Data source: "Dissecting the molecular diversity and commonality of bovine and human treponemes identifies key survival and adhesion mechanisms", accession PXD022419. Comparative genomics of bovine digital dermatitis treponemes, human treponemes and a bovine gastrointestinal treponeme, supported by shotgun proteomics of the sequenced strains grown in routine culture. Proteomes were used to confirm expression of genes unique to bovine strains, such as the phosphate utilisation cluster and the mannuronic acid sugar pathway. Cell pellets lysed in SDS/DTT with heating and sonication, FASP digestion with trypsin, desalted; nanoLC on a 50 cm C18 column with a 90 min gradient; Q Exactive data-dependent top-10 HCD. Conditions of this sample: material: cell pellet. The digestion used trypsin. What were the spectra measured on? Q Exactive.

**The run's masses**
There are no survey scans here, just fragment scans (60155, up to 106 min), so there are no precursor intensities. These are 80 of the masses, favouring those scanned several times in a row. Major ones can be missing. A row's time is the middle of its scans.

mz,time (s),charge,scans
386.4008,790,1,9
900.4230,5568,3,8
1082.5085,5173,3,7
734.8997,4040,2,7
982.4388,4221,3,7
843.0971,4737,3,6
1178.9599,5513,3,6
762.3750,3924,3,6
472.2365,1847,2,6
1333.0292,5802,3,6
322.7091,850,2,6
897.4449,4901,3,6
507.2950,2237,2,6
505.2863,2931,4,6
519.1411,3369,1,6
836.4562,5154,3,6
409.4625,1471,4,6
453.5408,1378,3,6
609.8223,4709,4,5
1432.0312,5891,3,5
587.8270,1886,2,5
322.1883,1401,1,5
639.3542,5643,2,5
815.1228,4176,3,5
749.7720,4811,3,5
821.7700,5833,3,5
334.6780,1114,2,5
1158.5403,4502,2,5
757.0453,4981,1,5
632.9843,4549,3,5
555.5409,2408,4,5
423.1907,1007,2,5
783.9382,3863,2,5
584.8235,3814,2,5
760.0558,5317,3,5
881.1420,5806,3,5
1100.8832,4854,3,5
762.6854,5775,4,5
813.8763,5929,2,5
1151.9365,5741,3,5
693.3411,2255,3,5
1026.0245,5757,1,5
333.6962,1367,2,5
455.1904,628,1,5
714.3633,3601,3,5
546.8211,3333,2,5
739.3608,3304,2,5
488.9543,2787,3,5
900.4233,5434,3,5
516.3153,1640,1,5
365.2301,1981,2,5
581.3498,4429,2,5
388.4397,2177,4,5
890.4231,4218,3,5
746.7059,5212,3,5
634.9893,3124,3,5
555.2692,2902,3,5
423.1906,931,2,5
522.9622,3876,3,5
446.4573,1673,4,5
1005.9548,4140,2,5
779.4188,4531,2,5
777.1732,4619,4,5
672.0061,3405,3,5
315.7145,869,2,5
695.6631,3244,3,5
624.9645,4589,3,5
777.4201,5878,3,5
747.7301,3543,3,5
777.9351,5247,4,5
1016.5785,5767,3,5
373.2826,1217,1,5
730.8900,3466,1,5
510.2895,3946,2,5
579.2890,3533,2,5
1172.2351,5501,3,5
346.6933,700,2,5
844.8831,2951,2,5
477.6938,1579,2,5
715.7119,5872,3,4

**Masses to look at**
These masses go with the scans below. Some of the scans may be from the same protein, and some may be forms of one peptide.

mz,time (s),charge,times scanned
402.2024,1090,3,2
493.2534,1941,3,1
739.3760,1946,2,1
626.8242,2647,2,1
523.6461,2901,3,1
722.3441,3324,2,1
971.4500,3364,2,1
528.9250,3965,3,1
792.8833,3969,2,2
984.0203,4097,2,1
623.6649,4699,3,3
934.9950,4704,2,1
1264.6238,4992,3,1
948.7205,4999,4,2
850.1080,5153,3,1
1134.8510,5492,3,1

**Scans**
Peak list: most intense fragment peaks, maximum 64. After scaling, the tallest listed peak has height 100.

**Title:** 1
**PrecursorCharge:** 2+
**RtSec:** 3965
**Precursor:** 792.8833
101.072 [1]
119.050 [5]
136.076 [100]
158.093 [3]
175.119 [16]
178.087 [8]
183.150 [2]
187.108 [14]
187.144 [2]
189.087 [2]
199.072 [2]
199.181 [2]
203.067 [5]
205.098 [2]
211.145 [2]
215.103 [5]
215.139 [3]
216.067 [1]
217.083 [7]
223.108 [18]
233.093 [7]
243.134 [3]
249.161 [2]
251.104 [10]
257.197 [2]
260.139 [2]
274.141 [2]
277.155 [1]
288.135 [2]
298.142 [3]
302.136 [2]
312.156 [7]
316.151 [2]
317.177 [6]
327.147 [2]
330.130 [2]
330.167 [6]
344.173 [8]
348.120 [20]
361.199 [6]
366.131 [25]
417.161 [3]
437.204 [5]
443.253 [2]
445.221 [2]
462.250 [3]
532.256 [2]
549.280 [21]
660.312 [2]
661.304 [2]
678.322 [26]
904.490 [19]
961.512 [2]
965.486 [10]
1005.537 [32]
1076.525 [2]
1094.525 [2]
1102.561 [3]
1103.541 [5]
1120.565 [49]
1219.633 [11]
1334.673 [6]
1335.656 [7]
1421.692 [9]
Assignments: y1 +R at 175.119; y2 +W at 361.199; y3 +T at 462.250; y4 +S at 549.280; y5 +E at 678.322; y7 +LI at 904.490; y8 +T at 1005.537; y9 +D at 1120.565; y10 +V at 1219.633; y11 +D at 1334.673; y12 +S at 1421.692; b2 +YS at 251.104; b3 +D at 366.131; y1-NH3 at 158.093; y2-NH3 at 344.173; y3-NH3 at 445.221; y4-NH3 at 532.256; y5-H2O at 660.312; y9-H2O at 1102.561; y9-NH3 at 1103.541; b2-H2O at 233.093; b3-H2O at 348.120; a2 at 223.108; internal DV-CO at 187.108; internal TL-CO at 187.144; internal ST at 189.087; internal DT-H2O at 199.072; internal SD at 203.067; internal DV at 215.103; internal TL at 215.139; internal DT at 217.083; internal IE at 243.134; internal TW-CO at 260.139; internal TW at 288.135; internal VDT-H2O at 298.142; internal SDV at 302.136; internal DTL-H2O at 312.156; internal VDT at 316.151; internal DVD at 330.130; internal DTL at 330.167; internal SDVD at 417.161; internal DTLI at 443.253; imm(Y) at 136.076
Matches:
1. YSDVDTLIESTWR, probability 99%
From: UDP-glucose 4-epimerase (galE, A0AAE6IVK3, Treponema phagedenis)

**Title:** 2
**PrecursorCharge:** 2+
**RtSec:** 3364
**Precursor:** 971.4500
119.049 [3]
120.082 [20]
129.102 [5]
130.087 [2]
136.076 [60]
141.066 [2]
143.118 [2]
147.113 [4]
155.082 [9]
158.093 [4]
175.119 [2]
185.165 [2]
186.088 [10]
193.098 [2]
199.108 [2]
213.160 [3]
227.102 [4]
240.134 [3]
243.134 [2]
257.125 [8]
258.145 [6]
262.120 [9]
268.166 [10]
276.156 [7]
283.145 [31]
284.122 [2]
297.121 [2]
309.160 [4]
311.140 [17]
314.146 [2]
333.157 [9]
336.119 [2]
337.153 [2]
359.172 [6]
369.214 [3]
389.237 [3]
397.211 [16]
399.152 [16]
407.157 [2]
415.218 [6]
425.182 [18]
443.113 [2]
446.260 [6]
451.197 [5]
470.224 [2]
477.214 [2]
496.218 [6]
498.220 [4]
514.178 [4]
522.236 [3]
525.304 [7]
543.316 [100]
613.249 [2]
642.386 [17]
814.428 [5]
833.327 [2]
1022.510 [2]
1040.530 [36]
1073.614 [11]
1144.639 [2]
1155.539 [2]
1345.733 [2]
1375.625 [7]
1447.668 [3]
Assignments: y1 +K at 147.113; y2 +E at 276.156; y3 +L at 389.237; y4 +G at 446.260; y5 +P at 543.316; y6 +V at 642.386; y8 +GD at 814.428; y10 +PE at 1040.530; y11 +D at 1155.539; y13 +GY at 1375.625; b2 +YF at 311.140; b3 +N at 425.182; b4 +A at 496.218; y1-H2O at 129.102; y1-NH3 at 130.087; y2-H2O at 258.145; y5-H2O at 525.304; y10-H2O at 1022.510; a2 at 283.145; internal PG at 155.082; internal NA-CO at 158.093; internal NA at 186.088; internal PE-CO at 199.108; internal PE at 227.102; internal LE at 243.134; internal NAA at 257.125; internal FN at 262.120; internal PGL at 268.166; internal PEG at 284.122; internal NAAG at 314.146; internal FNA at 333.157; internal GYD at 336.119; internal PGLE at 397.211; internal DPEG at 399.152; internal AGYD at 407.157; internal PEGDV at 498.220; imm(F) at 120.082; imm(Y) at 136.076
Matches:
1. YFNAAGYDPEGDVPGLEK, probability 99%
From: UDP-glucose 4-epimerase (galE, A0AAE6IVK3, Treponema phagedenis)

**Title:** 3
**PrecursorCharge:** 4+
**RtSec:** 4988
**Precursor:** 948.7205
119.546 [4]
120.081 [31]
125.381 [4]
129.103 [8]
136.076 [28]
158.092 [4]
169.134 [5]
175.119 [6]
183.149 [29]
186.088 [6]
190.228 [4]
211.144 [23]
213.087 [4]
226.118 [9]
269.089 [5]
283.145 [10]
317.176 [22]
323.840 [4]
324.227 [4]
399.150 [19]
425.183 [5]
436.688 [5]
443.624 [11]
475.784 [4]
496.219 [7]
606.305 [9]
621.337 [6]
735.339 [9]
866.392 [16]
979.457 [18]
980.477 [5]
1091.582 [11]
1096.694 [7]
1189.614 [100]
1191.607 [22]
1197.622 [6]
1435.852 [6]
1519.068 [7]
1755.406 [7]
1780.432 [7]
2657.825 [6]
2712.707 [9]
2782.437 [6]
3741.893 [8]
Assignments: y1 +R at 175.119; y6 at 606.305; y7 +E at 735.339; y8 +M at 866.392; y9 +I at 979.457; y11 +PI at 1189.614; b3 +YFN at 425.183; b4 +A at 496.219; y1-NH3 at 158.092; a2 at 283.145; internal LP-CO at 183.149; internal NA at 186.088; internal LP at 211.144; internal DP at 213.087; internal PQ at 226.118; internal LLP at 324.227; internal DPEG at 399.150; imm(F) at 120.081; imm(Y) at 136.076
Matches:
1. YFNAAGYDPEGDVPGLEKNPQNLLPIIMETAAGMR, probability 60%
From: UDP-glucose 4-epimerase (galE, A0AAE6IVK3, Treponema phagedenis), if the peptide is right

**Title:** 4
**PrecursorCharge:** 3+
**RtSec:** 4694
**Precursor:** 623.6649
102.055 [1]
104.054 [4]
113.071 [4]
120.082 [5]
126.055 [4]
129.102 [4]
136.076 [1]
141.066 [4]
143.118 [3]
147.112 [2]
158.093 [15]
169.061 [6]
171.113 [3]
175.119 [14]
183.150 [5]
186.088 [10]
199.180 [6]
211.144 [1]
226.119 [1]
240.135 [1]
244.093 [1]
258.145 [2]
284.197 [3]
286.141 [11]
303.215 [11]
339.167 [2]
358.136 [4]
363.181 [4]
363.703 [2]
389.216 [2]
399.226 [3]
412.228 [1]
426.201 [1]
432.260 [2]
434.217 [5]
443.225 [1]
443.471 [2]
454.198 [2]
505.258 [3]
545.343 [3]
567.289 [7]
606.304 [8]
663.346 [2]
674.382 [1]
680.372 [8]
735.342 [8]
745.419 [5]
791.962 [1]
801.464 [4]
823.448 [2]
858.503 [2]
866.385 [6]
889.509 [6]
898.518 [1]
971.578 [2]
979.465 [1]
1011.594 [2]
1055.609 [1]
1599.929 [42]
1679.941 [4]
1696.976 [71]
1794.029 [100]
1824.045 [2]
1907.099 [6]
Assignments: y1 +R at 175.119; y3 +GM at 363.181; y4 +A at 434.217; y5 +A at 505.258; y6 +T at 606.304; y7 +E at 735.342; y8 +M at 866.385; y9 +I at 979.465; b4 at 454.198; b5 +L at 567.289; b6 +L at 680.372; y1-NH3 at 158.093; b6-NH3 at 663.346; imm(E) at 102.055; imm(M) at 104.054
Matches:
1. NPQNLLPIIMETAAGMR, probability 99%
From: UDP-glucose 4-epimerase (galE, A0AAE6IVK3, Treponema phagedenis)
Likely interfering peptide: NADGILIPPPLRFDILAEIEKR, charge 4, m/z 623.36; its peaks: b2 at 186.088; y2 at 303.215; b4 at 358.136; y3 at 432.260; y4 at 545.343; y5 at 674.382; y6 at 745.419; y7 at 858.503; y13 at 1599.929; y14 at 1696.976; y15 at 1794.029; y16 at 1907.099

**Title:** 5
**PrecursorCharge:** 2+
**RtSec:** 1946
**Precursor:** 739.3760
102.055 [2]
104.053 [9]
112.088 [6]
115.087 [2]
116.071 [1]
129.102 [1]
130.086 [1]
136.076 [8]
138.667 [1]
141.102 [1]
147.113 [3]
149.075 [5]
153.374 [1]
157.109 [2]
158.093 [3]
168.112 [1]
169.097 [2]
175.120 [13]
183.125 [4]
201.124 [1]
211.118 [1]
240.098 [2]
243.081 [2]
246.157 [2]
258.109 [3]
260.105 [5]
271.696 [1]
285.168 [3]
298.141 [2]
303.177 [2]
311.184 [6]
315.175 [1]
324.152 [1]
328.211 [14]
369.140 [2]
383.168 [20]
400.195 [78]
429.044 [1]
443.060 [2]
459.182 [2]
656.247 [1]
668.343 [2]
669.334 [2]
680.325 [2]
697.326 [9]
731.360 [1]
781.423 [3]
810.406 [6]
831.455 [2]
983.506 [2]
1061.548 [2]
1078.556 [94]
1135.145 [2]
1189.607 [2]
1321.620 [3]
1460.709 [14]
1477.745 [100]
Assignments: y1 +R at 175.120; y2 +A at 246.157; y6 at 668.343; y7 +L at 781.423; y10 +PAE at 1078.556; b3 +RAG at 285.168; b4 +D at 400.195; b7 +PAE at 697.326; b8 +L at 810.406; y1-H2O at 157.109; y1-NH3 at 158.093; y3-H2O at 315.175; b2-NH3 at 211.118; b4-NH3 at 383.168; a7 at 669.334; prec at 1477.745; internal PA-CO at 141.102; internal PA at 169.097; internal PAE at 298.141; imm(E) at 102.055; imm(R-NH3) at 112.088; imm(Y) at 136.076
Matches:
1. RAGDPAELYATSAR, probability 99%
From: UDP-glucose 4-epimerase (galE, A0AAE6IVK3, Treponema phagedenis)

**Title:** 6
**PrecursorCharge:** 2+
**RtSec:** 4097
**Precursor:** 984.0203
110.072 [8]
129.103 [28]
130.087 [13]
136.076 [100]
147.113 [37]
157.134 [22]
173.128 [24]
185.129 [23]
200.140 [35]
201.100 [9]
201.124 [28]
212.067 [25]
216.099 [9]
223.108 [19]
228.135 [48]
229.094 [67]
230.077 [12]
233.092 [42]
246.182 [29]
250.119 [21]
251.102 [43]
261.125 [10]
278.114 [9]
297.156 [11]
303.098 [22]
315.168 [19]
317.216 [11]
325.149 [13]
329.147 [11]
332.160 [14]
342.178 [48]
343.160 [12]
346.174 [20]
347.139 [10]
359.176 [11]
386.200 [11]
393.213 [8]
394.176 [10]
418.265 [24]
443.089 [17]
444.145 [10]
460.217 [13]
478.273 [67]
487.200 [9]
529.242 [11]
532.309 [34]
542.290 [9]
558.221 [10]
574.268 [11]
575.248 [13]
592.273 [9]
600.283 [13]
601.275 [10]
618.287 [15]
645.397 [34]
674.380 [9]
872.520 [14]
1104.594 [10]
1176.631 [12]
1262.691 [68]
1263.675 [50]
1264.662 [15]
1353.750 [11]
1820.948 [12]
Assignments: y1 +K at 147.113; y2 +V at 246.182; y3 +A at 317.216; y4 +T at 418.265; y5 +N at 532.309; y6 +L at 645.397; y8 +NI at 872.520; y10 +TM at 1104.594; y12 +SA at 1262.691; b2 +YS at 251.102; b5 +INN at 592.273; b17 at 1820.948; y1-H2O at 129.103; y1-NH3 at 130.087; b2-H2O at 233.092; b3-H2O at 346.174; b4-H2O at 460.217; b5-H2O at 574.268; b5-NH3 at 575.248; a2 at 223.108; internal SIN-H2O at 297.156; internal SIN at 315.168; internal INN at 342.178; internal TMN at 347.139; internal MNI at 359.176; internal NISA at 386.200; imm(Y) at 136.076
Matches:
1. YSINNISATMNILNTAVK, probability 99%
From: UDP-glucose 4-epimerase (galE, A0AAE6IVK3, Treponema phagedenis)

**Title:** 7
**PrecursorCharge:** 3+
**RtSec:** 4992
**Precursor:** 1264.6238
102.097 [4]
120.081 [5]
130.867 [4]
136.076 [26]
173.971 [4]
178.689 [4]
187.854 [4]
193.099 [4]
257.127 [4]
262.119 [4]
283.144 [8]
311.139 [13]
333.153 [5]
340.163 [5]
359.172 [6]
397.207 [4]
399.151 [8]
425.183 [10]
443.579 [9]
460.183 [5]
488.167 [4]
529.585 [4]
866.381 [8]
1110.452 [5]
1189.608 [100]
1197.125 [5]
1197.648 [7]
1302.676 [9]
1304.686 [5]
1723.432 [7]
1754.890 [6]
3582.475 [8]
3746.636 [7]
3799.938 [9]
Assignments: y8 at 866.381; y11 +PII at 1189.608; y12 +L at 1302.676; y22 2+ at 1197.125; b2 +YF at 311.139; b3 +N at 425.183; y7-H2O 2+ at 359.172; b10-H2O at 1110.452; a2 at 283.144; internal FN at 262.119; internal FNA at 333.153; internal NPQ at 340.163; internal PGLE at 397.207; internal DPEG at 399.151; imm(F) at 120.081; imm(Y) at 136.076
Matches:
1. YFNAAGYDPEGDVPGLEKNPQNLLPIIMETAAGMR, probability 60%
From: UDP-glucose 4-epimerase (galE, A0AAE6IVK3, Treponema phagedenis), if the peptide is right

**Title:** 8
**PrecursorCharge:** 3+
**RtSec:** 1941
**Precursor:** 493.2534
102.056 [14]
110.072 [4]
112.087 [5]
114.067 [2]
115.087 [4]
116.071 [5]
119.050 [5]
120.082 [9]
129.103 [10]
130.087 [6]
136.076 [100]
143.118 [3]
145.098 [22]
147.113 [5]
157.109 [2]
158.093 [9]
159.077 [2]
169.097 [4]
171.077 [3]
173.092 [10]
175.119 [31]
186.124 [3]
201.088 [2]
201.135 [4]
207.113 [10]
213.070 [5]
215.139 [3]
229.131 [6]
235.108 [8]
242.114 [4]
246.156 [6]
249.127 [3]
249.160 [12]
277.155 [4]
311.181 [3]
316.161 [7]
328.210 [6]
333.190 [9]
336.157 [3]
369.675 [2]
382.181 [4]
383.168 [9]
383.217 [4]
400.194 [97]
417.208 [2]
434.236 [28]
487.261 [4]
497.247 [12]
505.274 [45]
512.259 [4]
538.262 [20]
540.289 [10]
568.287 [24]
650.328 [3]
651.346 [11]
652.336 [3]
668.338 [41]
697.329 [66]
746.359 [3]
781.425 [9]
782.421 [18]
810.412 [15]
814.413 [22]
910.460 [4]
Same neutral mass as scan 5, in a different charge state and at about the same time. The peaks in common include scan 5's b4, b7, b8, y1, y2, y6 and y7.
Assignments: y1 +R at 175.119; y2 +A at 246.156; y3 +S at 333.190; y4 +T at 434.236; y5 +A at 505.274; y6 +Y at 668.338; y7 +L at 781.425; y8 +E at 910.460; b4 at 400.194; b5 +P at 497.247; b5 2+ at 249.127; b6 +A at 568.287; b7 +E at 697.329; b8 +L at 810.412; y1-H2O at 157.109; y1-NH3 at 158.093; y2-NH3 at 229.131; y3-NH3 at 316.161; y4-NH3 at 417.208; y5-H2O at 487.261; y6-H2O at 650.328; b4-H2O at 382.181; b4-NH3 at 383.168; a6 at 540.289; a8 at 782.421; internal SA at 159.077; internal PA at 169.097; internal AE at 201.088; internal YA-CO at 207.113; internal YA at 235.108; internal LY-CO at 249.160; internal LY at 277.155; imm(E) at 102.056; imm(R-NH3) at 112.087; imm(Y) at 136.076
Matches:
1. RAGDPAELYATSAR, probability 99%
From: UDP-glucose 4-epimerase (galE, A0AAE6IVK3, Treponema phagedenis)
Likely interfering peptide: TAYIYAER, charge 2, m/z 493.75; its peaks: b2 at 173.092; b3 at 336.157; y4 at 538.262; y5 at 651.346; y6 at 814.413

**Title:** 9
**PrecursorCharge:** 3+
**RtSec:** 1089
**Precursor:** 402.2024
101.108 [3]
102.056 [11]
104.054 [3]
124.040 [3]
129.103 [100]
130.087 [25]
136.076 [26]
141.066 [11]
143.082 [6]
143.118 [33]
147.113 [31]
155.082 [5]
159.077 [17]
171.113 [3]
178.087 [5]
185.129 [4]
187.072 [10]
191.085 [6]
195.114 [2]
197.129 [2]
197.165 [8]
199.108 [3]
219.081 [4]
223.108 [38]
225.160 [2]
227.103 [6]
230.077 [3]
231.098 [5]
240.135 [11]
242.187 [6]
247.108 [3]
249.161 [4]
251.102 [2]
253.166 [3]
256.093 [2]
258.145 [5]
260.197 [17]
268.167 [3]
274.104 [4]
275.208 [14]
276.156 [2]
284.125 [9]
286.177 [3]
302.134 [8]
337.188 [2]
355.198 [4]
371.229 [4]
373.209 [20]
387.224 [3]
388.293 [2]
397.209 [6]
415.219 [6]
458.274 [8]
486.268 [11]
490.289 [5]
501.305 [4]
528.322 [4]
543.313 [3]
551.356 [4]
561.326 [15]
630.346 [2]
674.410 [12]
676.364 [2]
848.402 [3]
Assignments: y1 +K at 147.113; y2 +E at 276.156; y3 +P at 373.209; y4 +K at 501.305; y5 +E at 630.346; b2 +AV at 171.113; y1-H2O at 129.103; y1-NH3 at 130.087; y2-H2O at 258.145; y3-H2O at 355.198; a2 at 143.118; internal GES-H2O at 256.093; internal GES at 274.104; imm(K) at 101.108; imm(E) at 102.056; imm(M) at 104.054
Matches:
1. AVGESMEKPEK, probability 99%
From: UDP-glucose 4-epimerase (galE, A0AAE6IVK3, Treponema phagedenis)

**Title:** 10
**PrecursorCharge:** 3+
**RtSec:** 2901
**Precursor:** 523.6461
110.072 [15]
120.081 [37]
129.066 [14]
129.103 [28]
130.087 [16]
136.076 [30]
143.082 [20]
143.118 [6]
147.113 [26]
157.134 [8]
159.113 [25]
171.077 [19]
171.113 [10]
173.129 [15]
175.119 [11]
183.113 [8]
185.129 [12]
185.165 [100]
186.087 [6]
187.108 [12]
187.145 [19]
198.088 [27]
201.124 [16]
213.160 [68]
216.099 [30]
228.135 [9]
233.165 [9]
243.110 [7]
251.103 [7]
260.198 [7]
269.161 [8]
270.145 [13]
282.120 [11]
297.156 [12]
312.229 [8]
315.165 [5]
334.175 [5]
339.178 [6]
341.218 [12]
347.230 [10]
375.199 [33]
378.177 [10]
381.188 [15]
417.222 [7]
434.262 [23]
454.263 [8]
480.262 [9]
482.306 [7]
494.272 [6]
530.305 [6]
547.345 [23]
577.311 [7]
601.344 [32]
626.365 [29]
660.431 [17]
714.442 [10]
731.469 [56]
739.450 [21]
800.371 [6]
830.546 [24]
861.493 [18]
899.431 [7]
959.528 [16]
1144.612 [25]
Assignments: y1 +K at 147.113; y3 2+ +VV at 173.129; y4 +H at 482.306; y6 +GS at 626.365; y7 +I at 739.450; y9 +GY at 959.528; y9 2+ at 480.262; y12 +GGA at 1144.612; b2 +VL at 213.160; b3 +V at 312.229; y1-H2O at 129.103; y1-NH3 at 130.087; a2 at 185.165; internal GGA at 186.087; internal IGG at 228.135; internal GGAG at 243.110; internal GSH at 282.120; internal GYI at 334.175; internal GSHV at 381.188; imm(H) at 110.072; imm(Y) at 136.076
Matches:
1. VLVIGGAGYIGSHVVK, probability 99%
From: UDP-glucose 4-epimerase (galE, A0AAE6IVK3, Treponema phagedenis)
Likely interfering peptide: NTVALLSSIK, charge 2, m/z 523.32; its peaks: b2 at 216.099; y2 at 260.198; b3 at 315.165; y3 at 347.230; y4 at 434.262; y5 at 547.345; y6 at 660.431; y7 at 731.469

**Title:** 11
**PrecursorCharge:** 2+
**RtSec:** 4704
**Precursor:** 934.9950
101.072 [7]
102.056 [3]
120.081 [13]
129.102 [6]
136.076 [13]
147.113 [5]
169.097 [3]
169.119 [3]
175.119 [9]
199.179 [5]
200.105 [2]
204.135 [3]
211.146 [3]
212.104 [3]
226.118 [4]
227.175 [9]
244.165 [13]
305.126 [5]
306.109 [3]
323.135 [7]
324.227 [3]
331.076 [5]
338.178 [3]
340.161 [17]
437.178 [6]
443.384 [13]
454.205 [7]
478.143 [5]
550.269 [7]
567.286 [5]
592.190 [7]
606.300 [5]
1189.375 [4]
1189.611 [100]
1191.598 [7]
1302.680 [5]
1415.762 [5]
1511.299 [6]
The same neutral mass as scan 4, at another charge and at about the same time. The peaks in common include scan 4's b4, b5, y1 and y6.
Assignments: y1 +R at 175.119; y6 at 606.300; y11 at 1189.611; y12 +L at 1302.680; y13 +L at 1415.762; b2 +NP at 212.104; b3 +Q at 340.161; b4 +N at 454.205; b5 +L at 567.286; b3-NH3 at 323.135; b4-NH3 at 437.178; b5-NH3 at 550.269; internal LL-CO at 199.179; internal AAG at 200.105; internal LP at 211.146; internal PQ at 226.118; internal LL at 227.175; internal LLP at 324.227; imm(Q) at 101.072; imm(E) at 102.056
Matches:
1. NPQNLLPIIMETAAGMR, probability 90%
From: UDP-glucose 4-epimerase (galE, A0AAE6IVK3, Treponema phagedenis)

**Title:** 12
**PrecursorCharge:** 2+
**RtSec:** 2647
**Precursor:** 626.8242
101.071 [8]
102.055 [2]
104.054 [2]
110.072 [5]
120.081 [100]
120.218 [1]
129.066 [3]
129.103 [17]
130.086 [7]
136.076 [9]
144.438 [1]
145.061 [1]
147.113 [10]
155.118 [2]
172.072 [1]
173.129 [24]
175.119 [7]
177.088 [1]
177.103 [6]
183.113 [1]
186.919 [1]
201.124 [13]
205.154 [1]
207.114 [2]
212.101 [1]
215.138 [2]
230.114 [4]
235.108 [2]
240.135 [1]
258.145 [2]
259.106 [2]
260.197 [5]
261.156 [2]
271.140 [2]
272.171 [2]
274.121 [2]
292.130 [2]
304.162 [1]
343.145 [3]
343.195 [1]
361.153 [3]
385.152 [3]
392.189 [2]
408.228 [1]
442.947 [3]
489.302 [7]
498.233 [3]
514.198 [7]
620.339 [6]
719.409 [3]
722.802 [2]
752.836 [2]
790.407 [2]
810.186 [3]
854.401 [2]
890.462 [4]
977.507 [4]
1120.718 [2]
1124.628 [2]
Assignments: y1 +K at 147.113; y2 +I at 260.197; y4 +TQ at 489.302; y5 +M at 620.339; y6 +V at 719.409; y8 +GN at 890.462; y9 +S at 977.507; b2 +AG at 129.066; y1-H2O at 129.103; y1-NH3 at 130.086; y7-H2O 2+ at 408.228; a2 at 101.071; internal SG at 145.061; internal GN at 172.072; internal FS-CO at 207.114; internal TQ-H2O at 212.101; internal TQ at 230.114; internal FS at 235.108; internal GNV at 271.140; internal GFS-H2O at 274.121; internal GFS at 292.130; internal MTQ-H2O at 343.145; internal TQI at 343.195; internal MTQ at 361.153; imm(M) at 104.054; imm(F) at 120.081
Matches:
1. AGFSGNVMTQIK, probability 99%
From: Helix-turn-helix transcriptional regulator (FUT82_12500, A0AAE6IUT1, Treponema phagedenis)

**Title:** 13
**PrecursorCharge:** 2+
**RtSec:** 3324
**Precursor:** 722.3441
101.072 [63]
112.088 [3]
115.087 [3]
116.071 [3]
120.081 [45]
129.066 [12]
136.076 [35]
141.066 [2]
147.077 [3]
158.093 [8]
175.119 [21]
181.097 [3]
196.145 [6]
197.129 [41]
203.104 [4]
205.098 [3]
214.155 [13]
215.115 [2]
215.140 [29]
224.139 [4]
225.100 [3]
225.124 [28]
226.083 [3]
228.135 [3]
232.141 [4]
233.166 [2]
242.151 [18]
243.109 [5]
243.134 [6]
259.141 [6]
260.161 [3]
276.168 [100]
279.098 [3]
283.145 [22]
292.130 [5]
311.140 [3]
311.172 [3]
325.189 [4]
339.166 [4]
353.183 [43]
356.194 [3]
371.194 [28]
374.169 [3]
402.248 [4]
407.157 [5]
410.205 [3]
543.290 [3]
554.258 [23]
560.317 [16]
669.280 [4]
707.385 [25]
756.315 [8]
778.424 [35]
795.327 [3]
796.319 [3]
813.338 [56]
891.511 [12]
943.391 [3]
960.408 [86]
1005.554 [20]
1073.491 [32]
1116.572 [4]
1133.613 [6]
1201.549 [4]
Assignments: y1 +R at 175.119; y2 +T at 276.168; y4 +YD at 554.258; y5 +D at 669.280; y6 +S at 756.315; y7 +G at 813.338; y8 +F at 960.408; y9 +I at 1073.491; y10 +Q at 1201.549; b2 +EL at 243.134; b3 +Q at 371.194; y1-NH3 at 158.093; y2-NH3 at 259.141; y3-NH3 at 374.169; y7-H2O at 795.327; y7-NH3 at 796.319; b2-H2O at 225.124; b3-H2O at 353.183; a2 at 215.140; internal FG at 205.098; internal LQ-CO at 214.155; internal LQ at 242.151; internal DY at 279.098; internal FGS at 292.130; internal FGSD at 407.157; imm(Q) at 101.072; imm(R-NH3) at 112.088; imm(F) at 120.081; imm(Y) at 136.076
Matches:
1. ELQIFGSDYDTR, probability 99%
From: UDP-glucose 4-epimerase (galE, A0AAE6IVK3, Treponema phagedenis)
Likely interfering peptide: FYQNLAFGTGGLR, charge 2, m/z 722.37; its peaks: b2 at 311.140; y4 at 402.248; y6 at 560.317; y7 at 707.385; y8 at 778.424; y9 at 891.511; y10 at 1005.554; y11 at 1133.613

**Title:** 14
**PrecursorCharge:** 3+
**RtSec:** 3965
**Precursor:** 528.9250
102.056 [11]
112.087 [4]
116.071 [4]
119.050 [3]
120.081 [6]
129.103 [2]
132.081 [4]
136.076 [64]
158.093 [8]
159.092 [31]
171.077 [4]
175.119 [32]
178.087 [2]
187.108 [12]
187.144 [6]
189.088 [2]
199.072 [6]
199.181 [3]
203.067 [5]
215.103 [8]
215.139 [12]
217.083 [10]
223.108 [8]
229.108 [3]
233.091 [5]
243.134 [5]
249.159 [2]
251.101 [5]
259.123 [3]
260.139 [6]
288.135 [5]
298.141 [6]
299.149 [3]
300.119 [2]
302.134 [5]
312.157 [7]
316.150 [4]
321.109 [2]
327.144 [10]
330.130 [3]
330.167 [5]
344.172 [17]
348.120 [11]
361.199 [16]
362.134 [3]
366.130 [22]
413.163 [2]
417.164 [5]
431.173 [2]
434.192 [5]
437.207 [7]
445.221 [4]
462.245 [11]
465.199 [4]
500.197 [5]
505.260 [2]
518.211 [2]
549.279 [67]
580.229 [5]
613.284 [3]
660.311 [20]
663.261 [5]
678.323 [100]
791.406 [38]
Same neutral mass as scan 1, in a different charge state and at about the same time. The peaks in common include that scan's b2, b3, y1, y2, y3, y4 and y5.
Assignments: y1 +R at 175.119; y2 +W at 361.199; y3 +T at 462.245; y4 +S at 549.279; y5 +E at 678.323; y6 +I at 791.406; b2 +YS at 251.101; b3 +D at 366.130; b4 +V at 465.199; b5 +D at 580.229; y1-NH3 at 158.093; y2-NH3 at 344.172; y3-NH3 at 445.221; y5-H2O at 660.311; b2-H2O at 233.091; b3-H2O at 348.120; b6-H2O at 663.261; a2 at 223.108; a4 at 437.207; internal ST-H2O at 171.077; internal DV-CO at 187.108; internal TL-CO at 187.144; internal ST at 189.088; internal DT-H2O at 199.072; internal SD at 203.067; internal DV at 215.103; internal TL at 215.139; internal DT at 217.083; internal IE at 243.134; internal TW-CO at 260.139; internal TW at 288.135; internal VDT-H2O at 298.141; internal SDV at 302.134; internal DTL-H2O at 312.157; internal VDT at 316.150; internal DVD at 330.130; internal DTL at 330.167; internal SDVD at 417.164; imm(E) at 102.056; imm(R-NH3) at 112.087; imm(Y) at 136.076; imm(W) at 159.092
Matches:
1. YSDVDTLIESTWR, probability 99%
From: UDP-glucose 4-epimerase (galE, A0AAE6IVK3, Treponema phagedenis)

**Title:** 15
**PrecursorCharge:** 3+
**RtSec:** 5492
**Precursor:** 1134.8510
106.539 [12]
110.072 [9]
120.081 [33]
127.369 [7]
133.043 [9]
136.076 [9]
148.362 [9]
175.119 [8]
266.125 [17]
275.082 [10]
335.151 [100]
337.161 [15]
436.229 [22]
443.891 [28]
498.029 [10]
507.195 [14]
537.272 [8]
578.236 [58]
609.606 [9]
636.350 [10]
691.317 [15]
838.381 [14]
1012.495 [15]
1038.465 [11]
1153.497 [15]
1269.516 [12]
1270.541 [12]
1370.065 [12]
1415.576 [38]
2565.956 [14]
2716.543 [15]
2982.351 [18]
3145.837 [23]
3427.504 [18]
Assignments: y1 +R at 175.119; y2 +C[+57.0215] at 335.151; y4 +GD at 507.195; y5 +A at 578.236; y6 +I at 691.317; y7 +F at 838.381; y9 +AE at 1038.465; y10 +D at 1153.497; y12 +FD at 1415.576; b3 +AGH at 266.125; b4 +A at 337.161; b5 +V at 436.229; b6 +T at 537.272; b7 +V at 636.350; b10 +FDN at 1012.495; internal C[+57.0215]N at 275.082; imm(H) at 110.072; imm(F) at 120.081; imm(C(cam)) at 133.043
Matches:
1. AGHAVTVFDNLSSGMLC[+57.0215]NLFDDAEFIAGDC[+57.0215]R, probability 99%
From: UDP-glucose 4-epimerase (galE, A0AAE6IVK3, Treponema phagedenis)

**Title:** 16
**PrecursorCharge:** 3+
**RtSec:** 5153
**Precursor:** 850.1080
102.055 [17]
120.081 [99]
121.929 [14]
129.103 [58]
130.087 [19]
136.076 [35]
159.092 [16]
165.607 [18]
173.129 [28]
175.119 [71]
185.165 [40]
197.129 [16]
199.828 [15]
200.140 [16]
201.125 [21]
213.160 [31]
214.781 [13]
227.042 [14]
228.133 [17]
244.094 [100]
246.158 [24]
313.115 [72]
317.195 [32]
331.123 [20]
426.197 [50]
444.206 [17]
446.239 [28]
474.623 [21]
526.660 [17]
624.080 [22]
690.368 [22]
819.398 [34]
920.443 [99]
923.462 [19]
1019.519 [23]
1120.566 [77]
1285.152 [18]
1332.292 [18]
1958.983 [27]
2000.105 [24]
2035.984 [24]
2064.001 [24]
Assignments: y1 +R at 175.119; y2 +A at 246.158; y3 +A at 317.195; y4 +E at 446.239; y6 +ML at 690.368; y7 +E at 819.398; y8 +T at 920.443; y9 +V at 1019.519; y10 +T at 1120.566; b2 +NE at 244.094; b3 +S at 331.123; b4 +L at 444.206; b3-H2O at 313.115; b4-H2O at 426.197; internal SL-CO at 173.129; internal IV-CO at 185.165; internal NL-CO at 200.140; internal SL at 201.125; internal IV at 213.160; internal NL at 228.133; imm(E) at 102.055
Matches:
1. NESLIVNLGSETGITVTEMLEAAR as its M+1 isotope, probability 98%
From: UDP-glucose 4-epimerase (galE, A0AAE6IVK3, Treponema phagedenis)

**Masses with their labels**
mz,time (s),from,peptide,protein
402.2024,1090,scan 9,AVGESMEKPEK,galE
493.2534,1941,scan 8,RAGDPAELYATSAR,galE
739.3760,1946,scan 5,RAGDPAELYATSAR,galE
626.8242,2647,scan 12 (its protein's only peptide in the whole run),AGFSGNVMTQIK,Helix-turn-helix transcriptional regulator (A0AAE6IUT1) (rests on one peptide)
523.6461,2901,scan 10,VLVIGGAGYIGSHVVK,galE
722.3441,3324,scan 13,ELQIFGSDYDTR,galE
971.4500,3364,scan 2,YFNAAGYDPEGDVPGLEK,galE
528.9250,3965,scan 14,YSDVDTLIESTWR,galE
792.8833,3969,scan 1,YSDVDTLIESTWR,galE
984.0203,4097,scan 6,YSINNISATMNILNTAVK,galE
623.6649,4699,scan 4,NPQNLLPIIMETAAGMR,galE
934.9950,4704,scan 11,NPQNLLPIIMETAAGMR,galE
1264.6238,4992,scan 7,YFNAAGYDPEGDVPGLEKNPQNLLPIIMETAAGMR (uncertain),"galE, if the peptide is right"
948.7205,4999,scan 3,YFNAAGYDPEGDVPGLEKNPQNLLPIIMETAAGMR (uncertain),"galE, if the peptide is right"
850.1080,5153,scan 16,NESLIVNLGSETGITVTEMLEAAR as its M+1 isotope,galE
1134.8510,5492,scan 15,AGHAVTVFDNLSSGMLC[+57.0215]NLFDDAEFIAGDC[+57.0215]R,galE

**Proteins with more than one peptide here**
- Scans 1, 2, 4, 5, 6, 8, 9, 10, 11, 13, 14, 15 and 16: 10 peptides of UDP-glucose 4-epimerase (galE, A0AAE6IVK3, Treponema phagedenis). These scans cover residues 3-18, 23-53, 77-105, 167-201, 203-214, 243-266, 281-294 and 305-317 of its 325 residues. Scans 3 and 7 may belong here too.